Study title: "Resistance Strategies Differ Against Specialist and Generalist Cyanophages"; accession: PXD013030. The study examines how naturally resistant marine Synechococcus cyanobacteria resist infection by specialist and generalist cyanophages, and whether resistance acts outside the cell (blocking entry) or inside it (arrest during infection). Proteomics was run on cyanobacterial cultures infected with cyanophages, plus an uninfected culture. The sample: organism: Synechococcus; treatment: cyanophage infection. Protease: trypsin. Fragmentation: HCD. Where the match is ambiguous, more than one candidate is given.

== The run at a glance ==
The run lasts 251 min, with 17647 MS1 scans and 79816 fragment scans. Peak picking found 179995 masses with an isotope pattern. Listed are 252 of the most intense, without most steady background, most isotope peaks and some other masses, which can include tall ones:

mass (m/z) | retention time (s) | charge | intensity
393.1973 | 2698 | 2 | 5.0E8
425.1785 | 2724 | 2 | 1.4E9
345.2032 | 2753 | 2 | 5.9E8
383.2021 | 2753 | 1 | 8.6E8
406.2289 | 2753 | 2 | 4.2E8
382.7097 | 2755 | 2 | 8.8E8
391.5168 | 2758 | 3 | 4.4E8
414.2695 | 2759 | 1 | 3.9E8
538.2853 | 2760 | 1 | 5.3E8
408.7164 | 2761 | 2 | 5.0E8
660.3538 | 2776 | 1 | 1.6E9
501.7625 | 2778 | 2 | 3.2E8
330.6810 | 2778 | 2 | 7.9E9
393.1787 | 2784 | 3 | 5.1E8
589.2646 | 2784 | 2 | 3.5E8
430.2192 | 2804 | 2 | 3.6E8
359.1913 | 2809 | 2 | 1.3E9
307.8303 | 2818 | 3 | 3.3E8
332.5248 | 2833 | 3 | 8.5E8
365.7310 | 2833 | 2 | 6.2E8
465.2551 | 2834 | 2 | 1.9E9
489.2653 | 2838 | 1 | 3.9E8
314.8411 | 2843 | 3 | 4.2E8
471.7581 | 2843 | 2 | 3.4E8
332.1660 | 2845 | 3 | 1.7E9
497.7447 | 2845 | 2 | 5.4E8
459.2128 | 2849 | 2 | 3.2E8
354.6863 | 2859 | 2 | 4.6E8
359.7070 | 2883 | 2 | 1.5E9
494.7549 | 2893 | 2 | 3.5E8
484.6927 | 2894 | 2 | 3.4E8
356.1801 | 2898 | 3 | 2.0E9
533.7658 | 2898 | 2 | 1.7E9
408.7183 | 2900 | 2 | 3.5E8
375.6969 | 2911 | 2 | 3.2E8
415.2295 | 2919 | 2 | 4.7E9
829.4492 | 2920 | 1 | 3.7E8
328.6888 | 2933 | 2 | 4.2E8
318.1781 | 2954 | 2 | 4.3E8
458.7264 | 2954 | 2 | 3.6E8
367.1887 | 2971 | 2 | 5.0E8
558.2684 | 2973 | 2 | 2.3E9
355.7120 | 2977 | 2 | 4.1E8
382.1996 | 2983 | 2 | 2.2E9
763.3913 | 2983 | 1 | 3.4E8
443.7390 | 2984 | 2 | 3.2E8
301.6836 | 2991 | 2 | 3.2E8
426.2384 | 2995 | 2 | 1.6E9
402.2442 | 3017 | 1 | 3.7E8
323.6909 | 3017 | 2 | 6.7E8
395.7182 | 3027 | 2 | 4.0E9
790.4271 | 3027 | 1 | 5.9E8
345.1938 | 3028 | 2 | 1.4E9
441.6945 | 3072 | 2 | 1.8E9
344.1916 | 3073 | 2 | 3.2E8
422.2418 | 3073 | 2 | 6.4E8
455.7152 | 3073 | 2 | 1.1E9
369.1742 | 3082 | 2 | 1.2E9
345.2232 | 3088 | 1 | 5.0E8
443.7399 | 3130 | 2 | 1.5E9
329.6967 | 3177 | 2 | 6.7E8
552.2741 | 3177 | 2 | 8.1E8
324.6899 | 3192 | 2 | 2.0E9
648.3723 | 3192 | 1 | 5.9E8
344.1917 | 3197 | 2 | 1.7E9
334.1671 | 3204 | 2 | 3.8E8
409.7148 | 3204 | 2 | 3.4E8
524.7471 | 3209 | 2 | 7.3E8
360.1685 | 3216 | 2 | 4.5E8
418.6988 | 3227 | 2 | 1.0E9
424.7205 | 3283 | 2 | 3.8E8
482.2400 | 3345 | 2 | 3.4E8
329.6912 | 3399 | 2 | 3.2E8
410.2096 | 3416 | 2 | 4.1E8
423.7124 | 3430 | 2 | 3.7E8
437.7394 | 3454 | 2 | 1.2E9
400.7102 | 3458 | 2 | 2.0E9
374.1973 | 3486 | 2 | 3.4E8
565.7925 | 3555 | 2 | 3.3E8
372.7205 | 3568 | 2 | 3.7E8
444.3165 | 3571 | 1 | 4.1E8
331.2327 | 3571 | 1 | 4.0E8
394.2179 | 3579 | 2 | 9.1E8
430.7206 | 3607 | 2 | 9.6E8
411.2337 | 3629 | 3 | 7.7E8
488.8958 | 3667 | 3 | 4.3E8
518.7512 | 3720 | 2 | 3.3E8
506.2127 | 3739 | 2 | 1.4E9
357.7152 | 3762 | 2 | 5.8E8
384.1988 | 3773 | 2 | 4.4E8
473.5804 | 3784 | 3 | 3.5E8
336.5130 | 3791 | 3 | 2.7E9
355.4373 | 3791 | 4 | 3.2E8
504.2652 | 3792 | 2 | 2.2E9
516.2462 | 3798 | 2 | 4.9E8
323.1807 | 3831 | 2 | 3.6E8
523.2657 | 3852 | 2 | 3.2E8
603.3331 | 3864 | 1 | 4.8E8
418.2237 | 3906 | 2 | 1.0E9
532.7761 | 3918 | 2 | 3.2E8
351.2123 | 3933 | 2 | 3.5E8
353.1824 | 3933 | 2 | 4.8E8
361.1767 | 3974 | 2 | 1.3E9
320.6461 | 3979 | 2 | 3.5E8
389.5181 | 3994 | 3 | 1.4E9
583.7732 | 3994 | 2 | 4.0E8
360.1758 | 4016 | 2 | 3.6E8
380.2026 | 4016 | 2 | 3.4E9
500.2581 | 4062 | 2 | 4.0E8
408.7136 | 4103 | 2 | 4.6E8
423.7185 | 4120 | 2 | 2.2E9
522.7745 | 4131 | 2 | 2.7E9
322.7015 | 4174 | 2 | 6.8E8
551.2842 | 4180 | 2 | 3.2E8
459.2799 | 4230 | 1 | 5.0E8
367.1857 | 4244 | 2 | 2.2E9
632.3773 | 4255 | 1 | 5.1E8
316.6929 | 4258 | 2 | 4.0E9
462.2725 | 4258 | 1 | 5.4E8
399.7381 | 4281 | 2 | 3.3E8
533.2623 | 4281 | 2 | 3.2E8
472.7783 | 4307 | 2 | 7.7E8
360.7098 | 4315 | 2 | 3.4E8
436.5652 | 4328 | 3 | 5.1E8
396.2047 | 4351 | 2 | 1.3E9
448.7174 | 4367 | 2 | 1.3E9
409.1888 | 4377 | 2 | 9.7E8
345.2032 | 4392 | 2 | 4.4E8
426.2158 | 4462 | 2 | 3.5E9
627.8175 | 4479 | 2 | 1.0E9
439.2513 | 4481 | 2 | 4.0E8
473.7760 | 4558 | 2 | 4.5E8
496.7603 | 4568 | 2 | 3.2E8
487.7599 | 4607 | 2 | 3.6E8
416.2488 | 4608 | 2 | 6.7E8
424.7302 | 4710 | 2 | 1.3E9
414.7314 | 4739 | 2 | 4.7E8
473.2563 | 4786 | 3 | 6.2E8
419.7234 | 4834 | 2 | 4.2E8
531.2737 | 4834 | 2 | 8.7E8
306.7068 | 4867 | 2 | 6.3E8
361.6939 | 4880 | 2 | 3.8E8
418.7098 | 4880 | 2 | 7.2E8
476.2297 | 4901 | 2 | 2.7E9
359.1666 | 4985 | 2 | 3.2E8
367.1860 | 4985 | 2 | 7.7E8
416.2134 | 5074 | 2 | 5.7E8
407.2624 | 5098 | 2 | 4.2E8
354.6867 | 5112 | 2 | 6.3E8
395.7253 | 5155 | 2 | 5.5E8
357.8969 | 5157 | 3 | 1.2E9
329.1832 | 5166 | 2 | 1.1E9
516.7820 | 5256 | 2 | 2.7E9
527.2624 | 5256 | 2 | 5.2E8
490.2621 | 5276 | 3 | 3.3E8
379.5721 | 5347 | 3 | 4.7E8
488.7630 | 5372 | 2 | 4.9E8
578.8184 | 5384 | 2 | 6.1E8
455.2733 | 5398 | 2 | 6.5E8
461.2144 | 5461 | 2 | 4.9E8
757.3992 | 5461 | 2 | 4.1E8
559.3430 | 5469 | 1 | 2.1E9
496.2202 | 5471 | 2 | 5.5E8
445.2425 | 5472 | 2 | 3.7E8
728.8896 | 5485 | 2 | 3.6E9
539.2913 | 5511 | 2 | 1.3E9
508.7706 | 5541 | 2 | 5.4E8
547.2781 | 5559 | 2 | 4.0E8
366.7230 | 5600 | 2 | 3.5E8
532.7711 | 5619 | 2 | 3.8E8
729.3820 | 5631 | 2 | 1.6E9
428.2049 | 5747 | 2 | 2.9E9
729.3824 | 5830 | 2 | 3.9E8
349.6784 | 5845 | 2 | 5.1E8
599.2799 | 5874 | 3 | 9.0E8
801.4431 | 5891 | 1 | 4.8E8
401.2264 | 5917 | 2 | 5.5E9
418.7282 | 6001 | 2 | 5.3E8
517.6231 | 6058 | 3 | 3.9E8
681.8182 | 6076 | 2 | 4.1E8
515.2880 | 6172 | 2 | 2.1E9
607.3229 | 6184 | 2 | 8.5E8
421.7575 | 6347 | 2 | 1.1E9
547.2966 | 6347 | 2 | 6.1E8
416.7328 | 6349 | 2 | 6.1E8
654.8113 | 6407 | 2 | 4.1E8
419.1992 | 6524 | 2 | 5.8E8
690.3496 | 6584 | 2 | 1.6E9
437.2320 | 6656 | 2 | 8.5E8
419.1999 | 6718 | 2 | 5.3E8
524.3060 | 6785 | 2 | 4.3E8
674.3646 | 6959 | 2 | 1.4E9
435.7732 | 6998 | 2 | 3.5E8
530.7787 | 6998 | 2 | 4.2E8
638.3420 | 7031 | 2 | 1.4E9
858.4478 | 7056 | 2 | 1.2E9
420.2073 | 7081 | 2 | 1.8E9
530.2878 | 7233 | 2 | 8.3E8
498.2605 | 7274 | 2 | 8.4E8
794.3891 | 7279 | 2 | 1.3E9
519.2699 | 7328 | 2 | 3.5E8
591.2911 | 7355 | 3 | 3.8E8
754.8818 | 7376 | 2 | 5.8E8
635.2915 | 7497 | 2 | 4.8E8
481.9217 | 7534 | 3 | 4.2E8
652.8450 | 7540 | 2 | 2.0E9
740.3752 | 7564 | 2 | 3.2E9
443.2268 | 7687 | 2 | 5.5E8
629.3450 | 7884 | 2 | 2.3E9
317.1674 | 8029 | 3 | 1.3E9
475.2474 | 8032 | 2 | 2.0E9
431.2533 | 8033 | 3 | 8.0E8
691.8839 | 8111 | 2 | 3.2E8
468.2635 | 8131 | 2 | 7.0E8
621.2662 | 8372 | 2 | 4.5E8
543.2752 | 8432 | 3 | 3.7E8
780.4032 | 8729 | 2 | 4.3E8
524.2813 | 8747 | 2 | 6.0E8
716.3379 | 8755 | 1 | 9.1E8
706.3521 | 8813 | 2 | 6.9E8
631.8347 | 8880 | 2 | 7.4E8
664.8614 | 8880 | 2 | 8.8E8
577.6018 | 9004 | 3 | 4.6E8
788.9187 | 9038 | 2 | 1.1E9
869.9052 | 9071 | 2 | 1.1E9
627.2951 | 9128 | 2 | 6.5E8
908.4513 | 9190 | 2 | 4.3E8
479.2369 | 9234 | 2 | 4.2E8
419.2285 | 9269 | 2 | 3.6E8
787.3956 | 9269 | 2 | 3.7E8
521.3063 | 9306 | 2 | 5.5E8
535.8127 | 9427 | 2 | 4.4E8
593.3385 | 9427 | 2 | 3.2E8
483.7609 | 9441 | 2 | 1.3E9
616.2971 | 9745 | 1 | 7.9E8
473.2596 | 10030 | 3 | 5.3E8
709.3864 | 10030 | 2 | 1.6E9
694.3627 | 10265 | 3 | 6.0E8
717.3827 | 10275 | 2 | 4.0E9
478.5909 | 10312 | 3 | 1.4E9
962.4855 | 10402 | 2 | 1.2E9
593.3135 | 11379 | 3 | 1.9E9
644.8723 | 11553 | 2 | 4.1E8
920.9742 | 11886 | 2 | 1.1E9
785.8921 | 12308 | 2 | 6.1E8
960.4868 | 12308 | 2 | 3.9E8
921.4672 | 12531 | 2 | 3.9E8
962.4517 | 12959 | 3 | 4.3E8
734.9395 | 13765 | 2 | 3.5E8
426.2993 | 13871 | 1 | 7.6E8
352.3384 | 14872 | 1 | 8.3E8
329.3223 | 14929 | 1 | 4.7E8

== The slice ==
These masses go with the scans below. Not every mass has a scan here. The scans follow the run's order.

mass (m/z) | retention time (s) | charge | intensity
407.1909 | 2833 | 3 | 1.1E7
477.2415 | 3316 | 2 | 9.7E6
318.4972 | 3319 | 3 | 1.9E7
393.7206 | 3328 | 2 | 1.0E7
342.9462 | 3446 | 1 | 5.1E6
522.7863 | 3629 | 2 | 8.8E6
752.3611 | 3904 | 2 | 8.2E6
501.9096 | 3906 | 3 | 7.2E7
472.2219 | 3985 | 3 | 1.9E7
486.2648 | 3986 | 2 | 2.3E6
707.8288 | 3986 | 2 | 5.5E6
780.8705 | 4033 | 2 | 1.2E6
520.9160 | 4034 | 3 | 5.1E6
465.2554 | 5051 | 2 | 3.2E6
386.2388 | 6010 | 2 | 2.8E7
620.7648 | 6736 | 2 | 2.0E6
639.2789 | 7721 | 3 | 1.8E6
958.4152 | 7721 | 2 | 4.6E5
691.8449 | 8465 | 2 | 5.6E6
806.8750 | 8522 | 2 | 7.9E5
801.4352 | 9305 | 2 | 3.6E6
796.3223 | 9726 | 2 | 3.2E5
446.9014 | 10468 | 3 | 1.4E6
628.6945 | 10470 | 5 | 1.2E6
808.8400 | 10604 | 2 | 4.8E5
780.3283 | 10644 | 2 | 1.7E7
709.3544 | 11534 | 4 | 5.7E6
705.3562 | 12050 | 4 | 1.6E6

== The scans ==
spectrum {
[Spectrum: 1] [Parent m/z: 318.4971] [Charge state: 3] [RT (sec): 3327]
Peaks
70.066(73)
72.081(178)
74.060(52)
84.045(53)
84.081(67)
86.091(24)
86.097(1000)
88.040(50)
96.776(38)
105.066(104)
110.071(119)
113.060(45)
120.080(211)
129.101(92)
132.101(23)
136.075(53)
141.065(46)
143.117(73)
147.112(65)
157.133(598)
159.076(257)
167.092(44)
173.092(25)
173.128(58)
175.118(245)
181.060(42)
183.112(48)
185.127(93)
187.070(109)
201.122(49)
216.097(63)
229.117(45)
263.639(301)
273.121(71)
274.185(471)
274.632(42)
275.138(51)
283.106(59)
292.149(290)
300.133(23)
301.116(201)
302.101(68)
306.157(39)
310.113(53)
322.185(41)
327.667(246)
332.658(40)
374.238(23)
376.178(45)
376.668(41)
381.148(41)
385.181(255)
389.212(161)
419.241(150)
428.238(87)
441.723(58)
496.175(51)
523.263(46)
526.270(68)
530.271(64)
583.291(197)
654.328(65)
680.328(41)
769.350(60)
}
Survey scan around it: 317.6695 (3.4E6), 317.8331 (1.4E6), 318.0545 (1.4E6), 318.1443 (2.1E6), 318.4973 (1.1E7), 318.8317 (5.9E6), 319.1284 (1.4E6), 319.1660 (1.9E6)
Rank 1: ALDAGHDVR
ID confidence: secure
Runners-up: none close
Assignments:
72.081 immonium V
86.097 immonium L/I
88.040 immonium D
110.071 immonium H
157.133 a2
159.076 internal DA-28
175.118 y1
185.127 b2
187.070 internal DA
201.122 internal LD-28
229.117 internal LD
263.639 y4^2+
274.185 y2
292.149 y5^2+
310.113 internal GHD
327.667 y6^2+
376.178 y7-18^2+
376.668 y7-17^2+
381.148 internal DAGH
385.181 y7^2+
389.212 y3
441.723 y8^2+
526.270 y4
583.291 y5
654.328 y6
769.350 y7

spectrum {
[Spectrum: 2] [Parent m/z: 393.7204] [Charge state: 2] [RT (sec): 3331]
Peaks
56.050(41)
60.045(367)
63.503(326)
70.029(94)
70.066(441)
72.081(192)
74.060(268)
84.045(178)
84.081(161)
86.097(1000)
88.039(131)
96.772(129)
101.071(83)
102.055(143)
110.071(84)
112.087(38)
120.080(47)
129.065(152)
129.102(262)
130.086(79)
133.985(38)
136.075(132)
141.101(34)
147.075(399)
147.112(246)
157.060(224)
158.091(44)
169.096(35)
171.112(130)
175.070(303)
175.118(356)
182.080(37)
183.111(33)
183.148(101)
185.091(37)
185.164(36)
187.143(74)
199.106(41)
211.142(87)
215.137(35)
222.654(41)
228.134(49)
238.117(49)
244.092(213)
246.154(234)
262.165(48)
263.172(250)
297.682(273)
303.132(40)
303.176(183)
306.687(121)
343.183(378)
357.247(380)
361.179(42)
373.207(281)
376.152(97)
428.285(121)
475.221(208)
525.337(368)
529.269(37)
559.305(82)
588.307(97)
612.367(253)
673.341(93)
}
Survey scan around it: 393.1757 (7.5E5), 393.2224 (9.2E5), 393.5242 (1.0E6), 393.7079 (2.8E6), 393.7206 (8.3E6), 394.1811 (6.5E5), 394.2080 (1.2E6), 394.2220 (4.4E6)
Rank 1: SSSPAPLK
ID confidence: secure
Runners-up: none close
Assignments:
60.045 a1
70.066 immonium P
84.081 immonium K-17
86.097 immonium L/I
129.102 y1-18
130.086 y1-17
141.101 internal PA-28
147.075 a2
147.112 y1
157.060 b2-18
169.096 internal PA
175.070 b2
183.148 internal PL-28
185.091 internal SP
211.142 internal PL
244.092 b3-18
263.172 y5^2+
297.682 y6-18^2+
306.687 y6^2+
357.247 y3
428.285 y4
525.337 y5
612.367 y6

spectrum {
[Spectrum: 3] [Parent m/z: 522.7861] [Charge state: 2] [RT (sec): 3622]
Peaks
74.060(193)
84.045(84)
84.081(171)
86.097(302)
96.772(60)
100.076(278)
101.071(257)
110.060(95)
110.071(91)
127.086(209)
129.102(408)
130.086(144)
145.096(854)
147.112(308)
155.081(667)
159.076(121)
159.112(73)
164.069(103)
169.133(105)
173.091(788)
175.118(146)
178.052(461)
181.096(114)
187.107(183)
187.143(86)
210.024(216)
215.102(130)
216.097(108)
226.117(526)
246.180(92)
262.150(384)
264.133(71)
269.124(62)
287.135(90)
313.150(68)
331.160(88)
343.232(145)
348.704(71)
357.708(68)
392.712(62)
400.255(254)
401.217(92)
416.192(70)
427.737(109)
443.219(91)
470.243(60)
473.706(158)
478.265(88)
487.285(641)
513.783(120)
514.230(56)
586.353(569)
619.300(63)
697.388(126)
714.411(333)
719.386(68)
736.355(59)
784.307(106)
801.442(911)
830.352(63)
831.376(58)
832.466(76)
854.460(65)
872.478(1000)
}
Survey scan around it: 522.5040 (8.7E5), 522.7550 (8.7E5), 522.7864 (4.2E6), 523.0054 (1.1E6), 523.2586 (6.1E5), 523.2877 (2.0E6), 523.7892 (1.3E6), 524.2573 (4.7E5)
Rank 1: ATASQVSGPVK
ID confidence: secure
Runners-up: none close
Assignments:
74.060 immonium T
84.045 immonium Q-17
84.081 immonium K-17
101.071 immonium Q
129.102 y1-18
130.086 y1-17
145.096 a2
147.112 y1
155.081 b2-18
159.076 internal AS
159.112 internal VS-28
173.091 b2
187.107 internal VS
216.097 internal SQ
226.117 b3-18
246.180 y2
269.124 internal ASQ-18
287.135 internal ASQ
313.150 b4-18
331.160 b4
343.232 y3
348.704 y7-18^2+
357.708 y7^2+
392.712 y8-17^2+
400.255 y4
427.737 y9-18^2+
478.265 y10-18^2+
487.285 y5
513.783 p-18^2+
586.353 y6
697.388 y7-17
714.411 y7
801.442 y8
872.478 y9

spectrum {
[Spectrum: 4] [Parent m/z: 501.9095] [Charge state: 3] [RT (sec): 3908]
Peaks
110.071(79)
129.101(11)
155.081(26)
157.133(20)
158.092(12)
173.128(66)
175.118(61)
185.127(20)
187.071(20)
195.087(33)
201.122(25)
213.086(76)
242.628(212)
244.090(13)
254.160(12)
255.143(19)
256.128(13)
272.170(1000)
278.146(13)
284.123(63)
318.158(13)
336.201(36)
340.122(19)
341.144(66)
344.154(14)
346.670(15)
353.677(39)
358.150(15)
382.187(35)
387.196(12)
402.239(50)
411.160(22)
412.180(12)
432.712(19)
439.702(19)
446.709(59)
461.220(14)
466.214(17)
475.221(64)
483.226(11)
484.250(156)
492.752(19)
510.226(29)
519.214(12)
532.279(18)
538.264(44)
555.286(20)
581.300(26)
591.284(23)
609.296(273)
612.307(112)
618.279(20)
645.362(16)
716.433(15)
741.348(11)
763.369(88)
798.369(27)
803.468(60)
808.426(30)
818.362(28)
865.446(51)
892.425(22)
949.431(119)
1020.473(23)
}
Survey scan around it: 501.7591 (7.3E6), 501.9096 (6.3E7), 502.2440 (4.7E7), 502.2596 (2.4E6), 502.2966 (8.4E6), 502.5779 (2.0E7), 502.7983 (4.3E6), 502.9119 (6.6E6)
Rank 1: VVHSDAPGEGAPDPR
ID confidence: secure
Runners-up: none close
Assignments:
110.071 immonium H
155.081 internal PG
158.092 y1-17
175.118 y1
187.071 internal DA
213.086 internal PD
242.628 y4^2+
244.090 internal GEG
254.160 y2-18
255.143 y2-17
272.170 y2
278.146 y5^2+
284.123 internal DAP
336.201 b3
340.122 internal HSD
341.144 internal DAPG
353.677 b7^2+
382.187 b8^2+
387.196 y3
411.160 internal HSDA
412.180 internal PGEGA
439.702 y9-17^2+
446.709 b9^2+
466.214 b10-18^2+
475.221 b10^2+
484.250 y4
538.264 b5
555.286 y5
581.300 a6
591.284 b6-18
609.296 b6
612.307 y6
741.348 y7
763.369 b8
798.369 y8
949.431 b10
1020.473 b11
Looks chimeric with: HGYLVGSNR, 2+, precursor 501.76. Ions: b2 195.087, b3 358.150, y5 532.279, y6 645.362, y7 808.426, y8 865.446

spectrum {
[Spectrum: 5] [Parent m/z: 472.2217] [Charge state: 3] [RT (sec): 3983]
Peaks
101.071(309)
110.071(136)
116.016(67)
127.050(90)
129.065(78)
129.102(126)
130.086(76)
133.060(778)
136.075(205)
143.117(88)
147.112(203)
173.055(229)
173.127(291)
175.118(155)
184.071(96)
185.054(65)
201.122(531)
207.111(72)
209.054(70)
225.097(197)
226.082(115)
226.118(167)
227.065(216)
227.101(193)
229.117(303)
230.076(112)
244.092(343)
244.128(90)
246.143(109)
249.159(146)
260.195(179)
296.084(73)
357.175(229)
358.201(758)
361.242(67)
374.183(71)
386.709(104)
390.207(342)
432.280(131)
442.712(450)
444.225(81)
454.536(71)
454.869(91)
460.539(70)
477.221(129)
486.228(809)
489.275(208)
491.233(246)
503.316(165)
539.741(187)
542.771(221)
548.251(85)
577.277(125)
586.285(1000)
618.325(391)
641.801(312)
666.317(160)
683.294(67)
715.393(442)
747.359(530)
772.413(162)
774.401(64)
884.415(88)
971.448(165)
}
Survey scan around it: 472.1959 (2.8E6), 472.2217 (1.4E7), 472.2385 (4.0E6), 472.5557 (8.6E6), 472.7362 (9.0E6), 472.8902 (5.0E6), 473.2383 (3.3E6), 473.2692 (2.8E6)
Rank 1: DQSISHEEVTNR
ID confidence: secure
Runners-up: none close
Assignments:
101.071 immonium Q
110.071 immonium H
173.127 internal SI-28
175.118 y1
201.122 internal SI
225.097 internal SH
226.082 b2-18
227.065 b2-17
229.117 internal EV
244.092 b2
374.183 y6^2+
390.207 y3
442.712 y7^2+
477.221 y8-18^2+
486.228 y8^2+
489.275 y4
542.771 y9^2+
577.277 y10-18^2+
586.285 y10^2+
641.801 y11-17^2+
747.359 y6
884.415 y7
971.448 y8

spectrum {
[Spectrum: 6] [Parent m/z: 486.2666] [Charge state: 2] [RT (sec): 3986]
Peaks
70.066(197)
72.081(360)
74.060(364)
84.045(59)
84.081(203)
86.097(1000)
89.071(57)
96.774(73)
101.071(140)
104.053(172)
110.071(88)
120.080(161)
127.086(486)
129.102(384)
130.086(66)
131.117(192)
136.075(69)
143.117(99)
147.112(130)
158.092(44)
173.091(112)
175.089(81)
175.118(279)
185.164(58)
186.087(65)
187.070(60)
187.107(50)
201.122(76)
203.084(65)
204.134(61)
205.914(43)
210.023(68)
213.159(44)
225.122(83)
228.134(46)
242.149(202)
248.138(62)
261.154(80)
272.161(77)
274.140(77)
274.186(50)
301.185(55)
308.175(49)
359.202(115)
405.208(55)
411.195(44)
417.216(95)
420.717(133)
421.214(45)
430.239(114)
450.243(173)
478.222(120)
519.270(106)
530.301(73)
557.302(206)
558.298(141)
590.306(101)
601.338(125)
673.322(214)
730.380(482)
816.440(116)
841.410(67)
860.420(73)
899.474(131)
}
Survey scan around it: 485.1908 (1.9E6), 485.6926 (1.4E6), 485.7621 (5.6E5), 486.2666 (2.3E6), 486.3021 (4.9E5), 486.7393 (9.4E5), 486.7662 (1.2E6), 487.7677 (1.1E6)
Rank 1: LQEAINQR
ID confidence: secure
Runners-up: none close
Assignments:
84.045 immonium E-18
86.097 immonium L/I
101.071 immonium Q
158.092 y1-17
175.118 y1
225.122 b2-17
242.149 b2
417.216 y3
420.717 y7-18^2+
421.214 y7-17^2+
530.301 y4
601.338 y5
730.380 y6
841.410 y7-17

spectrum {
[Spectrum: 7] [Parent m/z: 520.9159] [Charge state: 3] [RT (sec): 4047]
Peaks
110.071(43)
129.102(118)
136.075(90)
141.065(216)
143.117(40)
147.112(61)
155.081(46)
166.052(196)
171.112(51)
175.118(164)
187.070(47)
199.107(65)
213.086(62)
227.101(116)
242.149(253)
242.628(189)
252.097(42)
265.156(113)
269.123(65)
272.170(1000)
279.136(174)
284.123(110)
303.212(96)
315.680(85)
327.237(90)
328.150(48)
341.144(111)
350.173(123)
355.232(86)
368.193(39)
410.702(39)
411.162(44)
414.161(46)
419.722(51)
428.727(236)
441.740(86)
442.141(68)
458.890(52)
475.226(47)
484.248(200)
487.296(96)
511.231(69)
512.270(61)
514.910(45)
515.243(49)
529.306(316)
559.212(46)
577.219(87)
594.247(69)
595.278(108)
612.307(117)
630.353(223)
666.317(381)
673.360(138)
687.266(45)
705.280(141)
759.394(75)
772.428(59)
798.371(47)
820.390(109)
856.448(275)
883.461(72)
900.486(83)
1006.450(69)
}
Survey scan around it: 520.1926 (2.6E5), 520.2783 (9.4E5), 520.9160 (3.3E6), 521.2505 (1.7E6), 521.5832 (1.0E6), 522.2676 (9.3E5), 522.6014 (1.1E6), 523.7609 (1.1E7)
Rank 1: VVH[Carbamidomethyl]SDAPGEGAPDPR
ID confidence: uncertain
Runners-up: [Carbamidomethyl]-VVHSDAPGEGAPDPR (outside chance); VVHSD[Carbamidomethyl]APGEGAPDPR (outside chance)
Localization is not certain.
Assignments (first sequence):
110.071 immonium H
175.118 y1
242.628 y4^2+
272.170 y2
284.123 internal DAP
341.144 internal DAPG
410.702 b8^2+
484.248 y4
514.910 p-18^3+
515.243 p-17^3+
595.278 b5
612.307 y6
666.317 b6
798.371 y8
820.390 b8
1006.450 b10

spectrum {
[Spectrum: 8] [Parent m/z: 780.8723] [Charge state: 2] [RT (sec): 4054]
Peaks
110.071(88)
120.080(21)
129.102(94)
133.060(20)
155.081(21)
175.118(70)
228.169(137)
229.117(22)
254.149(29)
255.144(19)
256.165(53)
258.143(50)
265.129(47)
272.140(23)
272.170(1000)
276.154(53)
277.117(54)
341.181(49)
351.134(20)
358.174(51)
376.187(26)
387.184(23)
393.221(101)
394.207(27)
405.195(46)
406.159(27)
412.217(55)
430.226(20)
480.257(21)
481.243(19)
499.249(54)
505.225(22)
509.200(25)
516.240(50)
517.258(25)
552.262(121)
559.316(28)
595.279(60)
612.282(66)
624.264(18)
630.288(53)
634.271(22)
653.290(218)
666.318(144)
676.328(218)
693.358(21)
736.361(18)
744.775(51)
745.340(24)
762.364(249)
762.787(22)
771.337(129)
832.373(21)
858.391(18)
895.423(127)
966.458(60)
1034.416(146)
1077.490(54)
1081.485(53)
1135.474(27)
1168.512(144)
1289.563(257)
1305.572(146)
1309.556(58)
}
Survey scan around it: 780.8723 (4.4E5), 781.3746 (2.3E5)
Compared with scan 4, the neutral mass is about 57.02 Da heavier. Recurring here: that scan's y1 and y2. Moved by the same mass: scan 4's b3 to 393.221, b5 to 595.279, b6 to 666.318, b11 to 1077.490.
Rank 1: [Carbamidomethyl]-VVHSDAPGEGAPDPR
ID confidence: uncertain
Runners-up: none close
Assignments:
110.071 immonium H
129.102 a1
155.081 internal PG
175.118 y1
228.169 a2
255.144 y2-17
256.165 b2
272.170 y2
393.221 b3
480.257 b4
595.279 b5
653.290 y13^2+
666.318 b6
895.423 y9
966.458 y10
1077.490 b11
1081.485 y11
1168.512 y12
1289.563 b13
1305.572 y13

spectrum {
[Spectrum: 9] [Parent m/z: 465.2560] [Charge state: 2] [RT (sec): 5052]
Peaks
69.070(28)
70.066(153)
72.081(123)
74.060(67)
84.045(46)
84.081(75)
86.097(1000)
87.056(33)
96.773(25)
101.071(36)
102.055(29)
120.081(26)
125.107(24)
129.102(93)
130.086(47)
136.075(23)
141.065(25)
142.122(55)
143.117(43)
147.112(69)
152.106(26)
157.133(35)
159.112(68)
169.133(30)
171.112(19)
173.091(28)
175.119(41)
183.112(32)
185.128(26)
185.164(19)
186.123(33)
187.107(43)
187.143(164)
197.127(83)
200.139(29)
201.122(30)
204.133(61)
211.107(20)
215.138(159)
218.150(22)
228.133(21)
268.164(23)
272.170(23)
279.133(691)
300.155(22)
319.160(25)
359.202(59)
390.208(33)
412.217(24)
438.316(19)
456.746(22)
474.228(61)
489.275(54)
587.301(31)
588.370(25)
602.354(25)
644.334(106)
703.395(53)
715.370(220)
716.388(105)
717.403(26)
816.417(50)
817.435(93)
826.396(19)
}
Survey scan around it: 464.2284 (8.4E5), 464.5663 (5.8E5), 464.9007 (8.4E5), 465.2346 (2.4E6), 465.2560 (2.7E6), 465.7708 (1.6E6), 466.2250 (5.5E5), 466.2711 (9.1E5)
Rank 1: LTAGLDSPR
ID confidence: secure
Runners-up: none close
Assignments:
70.066 immonium P
74.060 immonium T
86.097 immonium L/I
143.117 internal GL-28
171.112 internal GL
173.091 internal TA
175.119 y1
187.143 a2
197.127 b2-18
215.138 b2
268.164 b3-18
272.170 y2
359.202 y3
474.228 y4
644.334 y6
715.370 y7
816.417 y8

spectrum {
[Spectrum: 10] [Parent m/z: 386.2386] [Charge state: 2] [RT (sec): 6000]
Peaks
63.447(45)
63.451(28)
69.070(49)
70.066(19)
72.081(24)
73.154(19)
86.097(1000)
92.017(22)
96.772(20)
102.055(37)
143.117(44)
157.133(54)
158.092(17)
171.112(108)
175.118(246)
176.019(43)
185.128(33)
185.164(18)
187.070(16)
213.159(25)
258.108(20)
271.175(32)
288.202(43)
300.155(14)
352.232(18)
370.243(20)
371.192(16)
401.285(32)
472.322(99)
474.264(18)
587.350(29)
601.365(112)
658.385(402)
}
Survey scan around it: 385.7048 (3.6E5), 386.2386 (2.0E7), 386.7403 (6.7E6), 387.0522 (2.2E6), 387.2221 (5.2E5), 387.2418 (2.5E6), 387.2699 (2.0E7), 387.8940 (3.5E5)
Rank 1: IGEAIIR
ID confidence: secure
Runners-up: none close
Assignments:
86.097 immonium L/I
102.055 immonium E
143.117 a2
157.133 internal AI-28
158.092 y1-17
171.112 b2
175.118 y1
185.128 internal AI
187.070 internal GE
258.108 internal GEA
271.175 y2-17
288.202 y2
300.155 b3
371.192 b4
401.285 y3
472.322 y4
601.365 y5
658.385 y6

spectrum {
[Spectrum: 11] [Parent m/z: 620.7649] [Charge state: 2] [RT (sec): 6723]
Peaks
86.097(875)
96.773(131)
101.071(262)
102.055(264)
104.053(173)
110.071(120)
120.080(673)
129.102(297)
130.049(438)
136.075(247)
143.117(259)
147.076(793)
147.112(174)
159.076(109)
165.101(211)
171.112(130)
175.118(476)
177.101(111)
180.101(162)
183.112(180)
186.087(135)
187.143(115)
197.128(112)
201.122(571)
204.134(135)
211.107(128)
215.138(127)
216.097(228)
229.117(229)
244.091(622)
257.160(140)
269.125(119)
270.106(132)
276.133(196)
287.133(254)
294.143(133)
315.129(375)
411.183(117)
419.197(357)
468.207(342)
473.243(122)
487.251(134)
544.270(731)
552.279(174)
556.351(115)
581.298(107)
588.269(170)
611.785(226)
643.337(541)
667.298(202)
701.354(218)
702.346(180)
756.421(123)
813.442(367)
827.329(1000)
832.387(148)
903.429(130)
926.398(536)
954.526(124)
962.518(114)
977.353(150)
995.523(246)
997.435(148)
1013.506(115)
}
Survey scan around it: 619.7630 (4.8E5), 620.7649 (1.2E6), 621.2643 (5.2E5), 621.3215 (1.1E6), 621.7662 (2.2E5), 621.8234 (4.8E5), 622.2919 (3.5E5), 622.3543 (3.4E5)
Rank 1: GDAAVC[Carbamidomethyl]DFTER
ID confidence: secure
Runners-up: none close
Assignments:
102.055 immonium E
120.080 immonium F
175.118 y1
216.097 a3
244.091 b3
287.133 y2-17
315.129 b4
552.279 y4
667.298 y5
827.329 y6
926.398 y7
997.435 y8

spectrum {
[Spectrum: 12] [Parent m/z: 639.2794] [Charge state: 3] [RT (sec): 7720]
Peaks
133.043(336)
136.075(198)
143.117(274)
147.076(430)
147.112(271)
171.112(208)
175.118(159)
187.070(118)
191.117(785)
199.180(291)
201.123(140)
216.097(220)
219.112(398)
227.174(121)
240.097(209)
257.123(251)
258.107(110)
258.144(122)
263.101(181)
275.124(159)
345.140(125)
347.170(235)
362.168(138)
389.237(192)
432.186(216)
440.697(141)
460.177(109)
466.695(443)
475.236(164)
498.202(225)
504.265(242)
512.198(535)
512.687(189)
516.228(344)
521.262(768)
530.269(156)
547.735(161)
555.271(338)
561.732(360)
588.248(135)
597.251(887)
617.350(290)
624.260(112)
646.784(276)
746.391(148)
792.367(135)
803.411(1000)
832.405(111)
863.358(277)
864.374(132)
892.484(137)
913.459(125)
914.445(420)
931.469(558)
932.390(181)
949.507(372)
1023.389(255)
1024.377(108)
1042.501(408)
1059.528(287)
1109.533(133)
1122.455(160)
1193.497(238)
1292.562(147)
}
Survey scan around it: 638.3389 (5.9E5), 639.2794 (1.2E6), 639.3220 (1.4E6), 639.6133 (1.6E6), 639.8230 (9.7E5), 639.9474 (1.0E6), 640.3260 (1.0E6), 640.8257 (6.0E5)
Rank 1: HHSISEGDC[Carbamidomethyl]VAVFDSQGA
ID confidence: secure
Runners-up: none close
Assignments:
133.043 immonium C(cam)
147.076 y2
257.123 y3-18
258.107 y3-17
275.124 b2
345.140 y4-17
362.168 y4
432.186 b8^2+
475.236 b4
512.198 b9^2+
561.732 b10^2+
588.248 b11-18^2+
597.251 b11^2+
624.260 y6
646.784 b12^2+
863.358 b8
1023.389 b9
1122.455 b10
1193.497 b11
1292.562 b12
Looks chimeric with: AFQQGELDLEK, 2+, precursor 639.32. Ions: y1 147.112, b2 219.112, b3 347.170, y3 389.237, y4 504.265, y5 617.350, y6 746.391, y7 803.411, y8 931.469, y9 1059.528

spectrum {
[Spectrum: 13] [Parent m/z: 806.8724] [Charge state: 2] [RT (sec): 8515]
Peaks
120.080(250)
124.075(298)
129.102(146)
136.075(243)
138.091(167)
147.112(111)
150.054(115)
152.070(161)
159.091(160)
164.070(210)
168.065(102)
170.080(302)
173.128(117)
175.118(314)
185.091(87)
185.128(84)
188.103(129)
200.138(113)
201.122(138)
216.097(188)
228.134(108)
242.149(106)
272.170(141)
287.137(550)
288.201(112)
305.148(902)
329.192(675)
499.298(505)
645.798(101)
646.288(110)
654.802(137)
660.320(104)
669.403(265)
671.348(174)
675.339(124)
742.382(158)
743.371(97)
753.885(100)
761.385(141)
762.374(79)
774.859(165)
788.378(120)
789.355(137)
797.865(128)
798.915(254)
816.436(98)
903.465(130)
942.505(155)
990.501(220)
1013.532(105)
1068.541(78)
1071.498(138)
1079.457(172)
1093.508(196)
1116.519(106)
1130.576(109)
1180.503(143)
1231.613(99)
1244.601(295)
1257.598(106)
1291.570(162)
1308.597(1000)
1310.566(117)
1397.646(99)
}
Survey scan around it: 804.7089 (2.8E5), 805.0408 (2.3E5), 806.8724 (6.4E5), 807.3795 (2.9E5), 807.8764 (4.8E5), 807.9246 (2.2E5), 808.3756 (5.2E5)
Rank 1: INGFTGDM[Oxidation]DELVER as its M+1 isotope
ID confidence: uncertain
Runners-up: none close
Assignments:
120.080 immonium F
175.118 y1
200.138 a2
228.134 b2
287.137 y2-17
742.382 y6-18
743.371 y6-17
797.865 p-17^2+
1079.457 y9
1116.519 y10-64
1180.503 y10
1291.570 b12-17
1308.597 b12
1310.566 y11-17

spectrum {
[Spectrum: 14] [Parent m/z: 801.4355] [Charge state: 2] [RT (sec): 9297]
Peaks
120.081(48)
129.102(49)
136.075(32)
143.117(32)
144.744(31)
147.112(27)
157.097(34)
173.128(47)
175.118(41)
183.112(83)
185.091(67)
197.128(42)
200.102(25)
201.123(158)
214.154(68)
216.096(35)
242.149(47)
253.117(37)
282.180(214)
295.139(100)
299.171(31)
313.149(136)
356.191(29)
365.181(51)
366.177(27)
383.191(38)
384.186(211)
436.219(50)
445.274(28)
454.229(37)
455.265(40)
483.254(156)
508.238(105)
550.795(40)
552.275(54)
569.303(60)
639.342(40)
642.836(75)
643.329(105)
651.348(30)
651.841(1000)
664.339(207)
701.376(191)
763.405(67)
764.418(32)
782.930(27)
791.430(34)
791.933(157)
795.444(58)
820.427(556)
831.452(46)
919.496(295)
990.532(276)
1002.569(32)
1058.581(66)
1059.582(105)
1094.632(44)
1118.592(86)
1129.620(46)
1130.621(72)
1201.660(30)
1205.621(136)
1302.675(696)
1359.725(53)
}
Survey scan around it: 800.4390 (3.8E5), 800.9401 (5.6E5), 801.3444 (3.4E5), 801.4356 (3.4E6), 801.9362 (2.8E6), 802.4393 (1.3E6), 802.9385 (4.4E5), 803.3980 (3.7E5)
Rank 1: ISVPSQAVGVRPSASF
ID confidence: secure
Runners-up: none close
Assignments:
120.081 immonium F
129.102 internal VG-28
157.097 internal VG
173.128 a2
183.112 b2-18
185.091 internal PS
197.128 internal VP
200.102 internal QA
201.123 b2
216.096 internal SQ
253.117 y2
282.180 b3-18
295.139 internal PSQ-18
299.171 internal QAV
313.149 internal PSQ
356.191 internal QAVG
384.186 internal PSQA
483.254 internal PSQAV
508.238 y5
550.795 y11-18^2+
642.836 y13-18^2+
643.329 y13-17^2+
651.841 y13^2+
664.339 y6
701.376 y14^2+
763.405 y7
820.427 y8
919.496 y9
990.532 y10
1094.632 b11
1118.592 y11
1205.621 y12
1302.675 y13

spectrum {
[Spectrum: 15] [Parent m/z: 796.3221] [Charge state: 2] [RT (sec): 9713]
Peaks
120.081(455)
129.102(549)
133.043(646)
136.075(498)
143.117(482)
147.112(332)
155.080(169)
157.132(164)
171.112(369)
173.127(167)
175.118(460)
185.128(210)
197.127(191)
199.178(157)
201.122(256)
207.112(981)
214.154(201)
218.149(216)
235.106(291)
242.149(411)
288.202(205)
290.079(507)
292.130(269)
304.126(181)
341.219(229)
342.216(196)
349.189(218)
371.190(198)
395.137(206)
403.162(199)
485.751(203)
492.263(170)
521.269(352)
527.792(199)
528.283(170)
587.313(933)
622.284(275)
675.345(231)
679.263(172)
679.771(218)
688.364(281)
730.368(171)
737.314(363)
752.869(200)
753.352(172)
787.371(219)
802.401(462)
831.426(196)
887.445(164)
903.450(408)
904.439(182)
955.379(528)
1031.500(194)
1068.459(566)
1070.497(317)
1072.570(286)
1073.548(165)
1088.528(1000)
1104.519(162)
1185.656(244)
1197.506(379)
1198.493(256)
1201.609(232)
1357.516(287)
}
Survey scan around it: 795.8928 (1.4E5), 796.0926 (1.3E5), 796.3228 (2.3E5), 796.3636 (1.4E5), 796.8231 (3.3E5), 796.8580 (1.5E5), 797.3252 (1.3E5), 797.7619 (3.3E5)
Rank 1: SFC[Carbamidomethyl]ELW[Dioxidation]DSGEMAK
ID confidence: probable
Runners-up: none close
Assignments:
120.081 immonium F
129.102 y1-18
133.043 immonium C(cam)
147.112 y1
201.122 y2-17
207.112 a2
218.149 y2
235.106 b2
349.189 y3
395.137 b3
403.162 internal C[Carbamidomethyl]EL
622.284 y6
679.263 y11^2+
679.771 y11^2+ iso1
737.314 y7
955.379 y8
1068.459 y9
1197.506 y10

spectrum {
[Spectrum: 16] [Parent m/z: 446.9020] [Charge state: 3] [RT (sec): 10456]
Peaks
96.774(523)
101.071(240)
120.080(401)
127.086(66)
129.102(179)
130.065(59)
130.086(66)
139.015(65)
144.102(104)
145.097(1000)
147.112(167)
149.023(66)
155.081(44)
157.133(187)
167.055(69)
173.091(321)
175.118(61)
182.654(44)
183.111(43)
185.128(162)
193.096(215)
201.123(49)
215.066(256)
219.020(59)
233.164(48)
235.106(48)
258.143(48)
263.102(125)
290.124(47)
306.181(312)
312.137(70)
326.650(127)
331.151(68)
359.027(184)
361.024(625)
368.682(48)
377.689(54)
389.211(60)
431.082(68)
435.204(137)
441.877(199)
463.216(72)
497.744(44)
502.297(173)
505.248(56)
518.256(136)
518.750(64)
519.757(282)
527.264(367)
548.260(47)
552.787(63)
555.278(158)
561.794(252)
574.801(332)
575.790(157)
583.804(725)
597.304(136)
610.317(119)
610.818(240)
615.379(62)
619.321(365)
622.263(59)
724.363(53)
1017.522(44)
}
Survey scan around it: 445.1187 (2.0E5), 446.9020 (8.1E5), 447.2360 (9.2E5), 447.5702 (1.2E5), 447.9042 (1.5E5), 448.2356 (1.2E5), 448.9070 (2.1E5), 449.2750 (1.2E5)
Rank 1: TAIAIDTILNQK with a calcium ion in place of two protons (+37.947 Da); the site is not settled
ID confidence: probable
Runners-up: none close
Assignments:
101.071 immonium Q
129.102 y1-18
130.086 y1-17
145.097 a2
147.112 y1
155.081 b2-18
157.133 internal AI-28
173.091 b2
185.128 internal AI
258.143 y2-17
389.211 y3
435.204 y7^2+
502.297 y4
518.256 y9-18^2+
518.750 y9-17^2+
527.264 y9^2+
574.801 y10-18^2+
583.804 y10^2+
610.317 y11-18^2+
615.379 y5
619.321 y11^2+

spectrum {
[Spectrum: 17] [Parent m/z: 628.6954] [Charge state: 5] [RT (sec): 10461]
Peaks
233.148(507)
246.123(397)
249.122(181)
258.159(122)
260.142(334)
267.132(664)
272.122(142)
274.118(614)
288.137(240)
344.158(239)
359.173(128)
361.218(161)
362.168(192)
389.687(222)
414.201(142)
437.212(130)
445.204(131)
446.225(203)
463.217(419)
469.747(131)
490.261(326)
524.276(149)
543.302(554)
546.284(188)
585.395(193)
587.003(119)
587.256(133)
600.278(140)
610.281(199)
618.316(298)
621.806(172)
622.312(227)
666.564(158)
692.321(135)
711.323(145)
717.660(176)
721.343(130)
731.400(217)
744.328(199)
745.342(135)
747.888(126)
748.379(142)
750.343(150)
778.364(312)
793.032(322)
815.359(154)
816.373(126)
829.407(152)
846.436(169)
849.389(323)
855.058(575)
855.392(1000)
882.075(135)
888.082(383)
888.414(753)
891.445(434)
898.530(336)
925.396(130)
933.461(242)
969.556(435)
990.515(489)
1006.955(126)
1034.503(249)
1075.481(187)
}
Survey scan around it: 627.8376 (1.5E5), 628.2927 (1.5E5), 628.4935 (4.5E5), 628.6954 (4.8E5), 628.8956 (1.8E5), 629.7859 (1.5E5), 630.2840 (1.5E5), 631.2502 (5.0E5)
Rank 1: TTSWVWNLHANAHDFDAHTSDLQEVSR as its M+2 isotope
ID confidence: probable
Runners-up: none close
Assignments:
272.122 b3-18
361.218 y3
490.261 y4
618.316 y5
621.806 y11^2+
622.312 y11^2+ iso1
731.400 y6
793.032 y21^3+
829.407 y7-17
846.436 y7
855.058 y22^3+
855.392 y22^3+ iso1
888.082 y23^3+
888.414 y23^3+ iso1
933.461 y8
1006.955 y18^2+
1034.503 y9
1075.481 y19^2+

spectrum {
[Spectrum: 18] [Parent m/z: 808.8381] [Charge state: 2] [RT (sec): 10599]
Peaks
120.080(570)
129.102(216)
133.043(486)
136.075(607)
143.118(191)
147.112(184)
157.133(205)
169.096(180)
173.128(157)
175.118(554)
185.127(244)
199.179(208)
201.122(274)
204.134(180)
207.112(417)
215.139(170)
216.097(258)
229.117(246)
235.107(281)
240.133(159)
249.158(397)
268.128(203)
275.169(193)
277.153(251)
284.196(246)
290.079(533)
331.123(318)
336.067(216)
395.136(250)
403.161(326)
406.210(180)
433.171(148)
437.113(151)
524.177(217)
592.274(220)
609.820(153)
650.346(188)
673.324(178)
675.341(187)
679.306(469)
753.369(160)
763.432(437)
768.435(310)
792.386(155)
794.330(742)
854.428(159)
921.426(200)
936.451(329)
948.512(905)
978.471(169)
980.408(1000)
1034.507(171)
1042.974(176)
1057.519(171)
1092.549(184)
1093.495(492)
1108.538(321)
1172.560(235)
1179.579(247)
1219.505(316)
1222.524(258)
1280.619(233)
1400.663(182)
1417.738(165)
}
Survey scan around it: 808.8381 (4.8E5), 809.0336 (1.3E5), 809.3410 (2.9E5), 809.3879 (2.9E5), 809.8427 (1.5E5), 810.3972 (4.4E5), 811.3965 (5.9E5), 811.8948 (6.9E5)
Against scan 15, this peptide measures about 25.03 Da heavier. Shared peaks include that scan's b2, b3 and y1. Shifted by that mass: scan 15's y8 to 980.408, y9 to 1093.495, y10 to 1222.524.
Rank 1: SFC[Carbamidomethyl]ELWDSGEM[Carbamidomethyl]AK
ID confidence: uncertain
Runners-up: SFC[Carbamidomethyl]ELWDSGEMAK[Carbamidomethyl] (outside chance)
Localization is not certain.
Assignments (first sequence):
120.080 immonium F
129.102 y1-18
133.043 immonium C(cam)
147.112 y1
201.122 y2-17
207.112 a2
235.107 b2
395.136 b3
403.161 internal C[Carbamidomethyl]EL
406.210 y3
524.177 b4
592.274 y5
679.306 y6
794.330 y7
980.408 y8
1093.495 y9
1222.524 y10

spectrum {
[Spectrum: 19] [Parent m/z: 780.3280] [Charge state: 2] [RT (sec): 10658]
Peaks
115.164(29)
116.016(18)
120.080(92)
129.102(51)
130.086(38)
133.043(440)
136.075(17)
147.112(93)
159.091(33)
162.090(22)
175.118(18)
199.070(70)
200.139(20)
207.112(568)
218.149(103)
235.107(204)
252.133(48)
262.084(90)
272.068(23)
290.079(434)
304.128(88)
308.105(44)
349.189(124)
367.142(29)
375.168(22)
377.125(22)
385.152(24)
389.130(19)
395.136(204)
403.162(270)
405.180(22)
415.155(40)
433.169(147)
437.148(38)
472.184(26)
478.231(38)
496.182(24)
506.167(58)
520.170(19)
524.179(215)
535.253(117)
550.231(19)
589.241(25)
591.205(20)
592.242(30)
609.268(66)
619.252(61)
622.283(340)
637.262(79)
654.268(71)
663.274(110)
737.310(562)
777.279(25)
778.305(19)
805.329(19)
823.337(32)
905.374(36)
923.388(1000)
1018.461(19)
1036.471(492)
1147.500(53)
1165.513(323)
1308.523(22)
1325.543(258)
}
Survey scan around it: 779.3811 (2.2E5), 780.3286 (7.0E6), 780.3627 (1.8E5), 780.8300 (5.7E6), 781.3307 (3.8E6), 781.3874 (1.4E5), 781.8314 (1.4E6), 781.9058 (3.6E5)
Compared with scan 15, the neutral mass is about 31.99 Da lighter. The peaks in common include that scan's b2, b3, y1, y2, y3, y6 and y7. Shifted by that mass, divided by the ion's charge: that scan's y8 to 923.388, y9 to 1036.471, y10 to 1165.513, y11^2+ to 663.274.
Rank 1: SFC[Carbamidomethyl]ELWDSGEMAK
ID confidence: secure
Runners-up: none close
Assignments:
120.080 immonium F
129.102 y1-18
130.086 y1-17
133.043 immonium C(cam)
147.112 y1
159.091 immonium W
200.139 y2-18
207.112 a2
218.149 y2
235.107 b2
262.084 internal C[Carbamidomethyl]E-28
272.068 internal C[Carbamidomethyl]E-18
290.079 internal C[Carbamidomethyl]E
308.105 internal FC[Carbamidomethyl]
349.189 y3
367.142 a3
377.125 b3-18
385.152 internal C[Carbamidomethyl]EL-18
389.130 internal DSGE
395.136 b3
403.162 internal C[Carbamidomethyl]EL
437.148 internal FC[Carbamidomethyl]E
478.231 y4
496.182 a4
506.167 b4-18
524.179 b4
535.253 y5
550.231 internal FC[Carbamidomethyl]EL
589.241 internal C[Carbamidomethyl]ELW
609.268 a5
619.252 b5-18
622.283 y6
637.262 b5
654.268 y11-18^2+
663.274 y11^2+
737.310 y7
805.329 b6-18
823.337 b6
905.374 y8-18
923.388 y8
1018.461 y9-18
1036.471 y9
1147.500 y10-18
1165.513 y10
1308.523 y11-17
1325.543 y11

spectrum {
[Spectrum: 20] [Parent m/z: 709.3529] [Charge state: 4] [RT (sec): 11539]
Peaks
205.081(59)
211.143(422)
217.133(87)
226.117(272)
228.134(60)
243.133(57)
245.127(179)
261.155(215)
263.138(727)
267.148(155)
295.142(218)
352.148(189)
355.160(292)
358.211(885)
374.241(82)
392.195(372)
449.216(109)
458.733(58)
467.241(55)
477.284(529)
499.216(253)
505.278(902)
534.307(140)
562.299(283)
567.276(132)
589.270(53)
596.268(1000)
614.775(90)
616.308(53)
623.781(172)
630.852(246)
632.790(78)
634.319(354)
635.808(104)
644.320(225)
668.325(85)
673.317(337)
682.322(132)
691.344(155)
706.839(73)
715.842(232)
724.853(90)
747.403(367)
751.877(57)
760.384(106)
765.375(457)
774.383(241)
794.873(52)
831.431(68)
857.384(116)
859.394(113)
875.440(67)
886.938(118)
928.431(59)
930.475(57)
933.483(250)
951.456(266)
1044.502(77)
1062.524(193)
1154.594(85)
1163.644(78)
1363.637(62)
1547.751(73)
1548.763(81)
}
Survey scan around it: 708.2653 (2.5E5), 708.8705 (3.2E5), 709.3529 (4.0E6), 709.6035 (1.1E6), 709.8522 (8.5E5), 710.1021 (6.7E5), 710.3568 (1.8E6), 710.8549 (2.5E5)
Rank 1: AIPNTHLVM[Oxidation]HGSSSVPQEWLEMINK
ID confidence: probable
Runners-up: none close
Assignments:
261.155 y2
355.160 internal PQE
374.241 y3
458.733 y7-17^2+
467.241 y7^2+
505.278 y4
616.308 y5-18
635.808 y10-17^2+
644.320 y10^2+
715.842 b14-18^2+
724.853 b14^2+
747.403 b7
765.375 b15-18^2+
774.383 b15^2+
886.938 b17^2+
933.483 y7
951.456 b18^2+
1044.502 b19^2+
1062.524 y8
1547.751 b15
1548.763 b15 iso1

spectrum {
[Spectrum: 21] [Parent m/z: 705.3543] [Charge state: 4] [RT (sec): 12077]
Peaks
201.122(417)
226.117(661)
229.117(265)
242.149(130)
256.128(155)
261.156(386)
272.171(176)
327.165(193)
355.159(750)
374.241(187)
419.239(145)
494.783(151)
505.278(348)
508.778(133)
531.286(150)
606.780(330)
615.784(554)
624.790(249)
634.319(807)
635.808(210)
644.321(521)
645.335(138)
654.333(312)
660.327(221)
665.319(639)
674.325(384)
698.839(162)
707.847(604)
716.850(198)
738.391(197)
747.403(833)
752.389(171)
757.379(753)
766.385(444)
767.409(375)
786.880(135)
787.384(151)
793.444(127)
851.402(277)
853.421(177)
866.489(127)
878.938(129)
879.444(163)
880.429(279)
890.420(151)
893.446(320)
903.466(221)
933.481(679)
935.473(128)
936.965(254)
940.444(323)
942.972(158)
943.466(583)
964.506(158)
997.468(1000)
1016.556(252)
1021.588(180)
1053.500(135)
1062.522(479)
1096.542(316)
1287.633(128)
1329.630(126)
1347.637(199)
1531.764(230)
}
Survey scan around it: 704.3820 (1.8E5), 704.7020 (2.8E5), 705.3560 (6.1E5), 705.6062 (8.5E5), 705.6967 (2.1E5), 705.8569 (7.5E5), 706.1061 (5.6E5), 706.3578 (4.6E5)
Relative to scan 20, the neutral mass is about 15.99 Da lighter. Shared peaks include that scan's y2, y3, y4, y7, y8 and y10^2+. Moved by the same mass, divided by the ion's charge: that scan's b14^2+ to 716.850, b15 to 1531.764, b15^2+ to 766.385, b17^2+ to 878.938, b18^2+ to 943.466.
Rank 1: AIPNTHLVMHGSSSVPQEWLEMINK
ID confidence: probable
Runners-up: none close
Assignments:
261.156 y2
355.159 internal PQE
374.241 y3
505.278 y4
635.808 y10-17^2+
644.321 y10^2+
707.847 b14-18^2+
716.850 b14^2+
757.379 b15-18^2+
766.385 b15^2+
853.421 b23^3+
878.938 b17^2+
879.444 b17^2+ iso1
933.481 y7
943.466 b18^2+
1062.522 y8
1287.633 y10
1531.764 b15

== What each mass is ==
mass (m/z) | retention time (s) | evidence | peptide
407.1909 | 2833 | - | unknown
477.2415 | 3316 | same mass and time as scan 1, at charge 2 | ALDAGHDVR
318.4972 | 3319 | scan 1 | ALDAGHDVR
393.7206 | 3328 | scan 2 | SSSPAPLK
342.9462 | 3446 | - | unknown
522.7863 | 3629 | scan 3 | ATASQVSGPVK
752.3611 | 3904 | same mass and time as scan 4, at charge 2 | VVHSDAPGEGAPDPR
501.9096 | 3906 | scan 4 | VVHSDAPGEGAPDPR
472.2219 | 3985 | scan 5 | DQSISHEEVTNR
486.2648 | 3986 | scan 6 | LQEAINQR
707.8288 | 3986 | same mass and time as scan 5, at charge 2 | DQSISHEEVTNR
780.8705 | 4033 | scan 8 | [Carbamidomethyl]-VVHSDAPGEGAPDPR (uncertain)
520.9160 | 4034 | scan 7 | VVH[Carbamidomethyl]SDAPGEGAPDPR (only a guess)
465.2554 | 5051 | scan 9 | LTAGLDSPR
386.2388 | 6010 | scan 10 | IGEAIIR
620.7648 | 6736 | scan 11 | GDAAVC[Carbamidomethyl]DFTER
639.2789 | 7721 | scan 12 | HHSISEGDC[Carbamidomethyl]VAVFDSQGA
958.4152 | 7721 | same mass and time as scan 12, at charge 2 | HHSISEGDC[Carbamidomethyl]VAVFDSQGA
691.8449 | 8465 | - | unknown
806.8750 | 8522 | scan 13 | INGFTGDM[Oxidation]DELVER as its M+1 isotope (only a guess)
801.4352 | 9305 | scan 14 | ISVPSQAVGVRPSASF
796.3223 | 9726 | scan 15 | SFC[Carbamidomethyl]ELW[Dioxidation]DSGEMAK
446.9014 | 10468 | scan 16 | TAIAIDTILNQK plus a calcium ion in place of two protons (+37.947 Da), site not determined
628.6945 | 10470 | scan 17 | TTSWVWNLHANAHDFDAHTSDLQEVSR as its M+2 isotope
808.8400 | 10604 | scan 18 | SFC[Carbamidomethyl]ELWDSGEM[Carbamidomethyl]AK (uncertain)
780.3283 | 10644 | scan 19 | SFC[Carbamidomethyl]ELWDSGEMAK
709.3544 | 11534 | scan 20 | AIPNTHLVM[Oxidation]HGSSSVPQEWLEMINK
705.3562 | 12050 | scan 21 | AIPNTHLVMHGSSSVPQEWLEMINK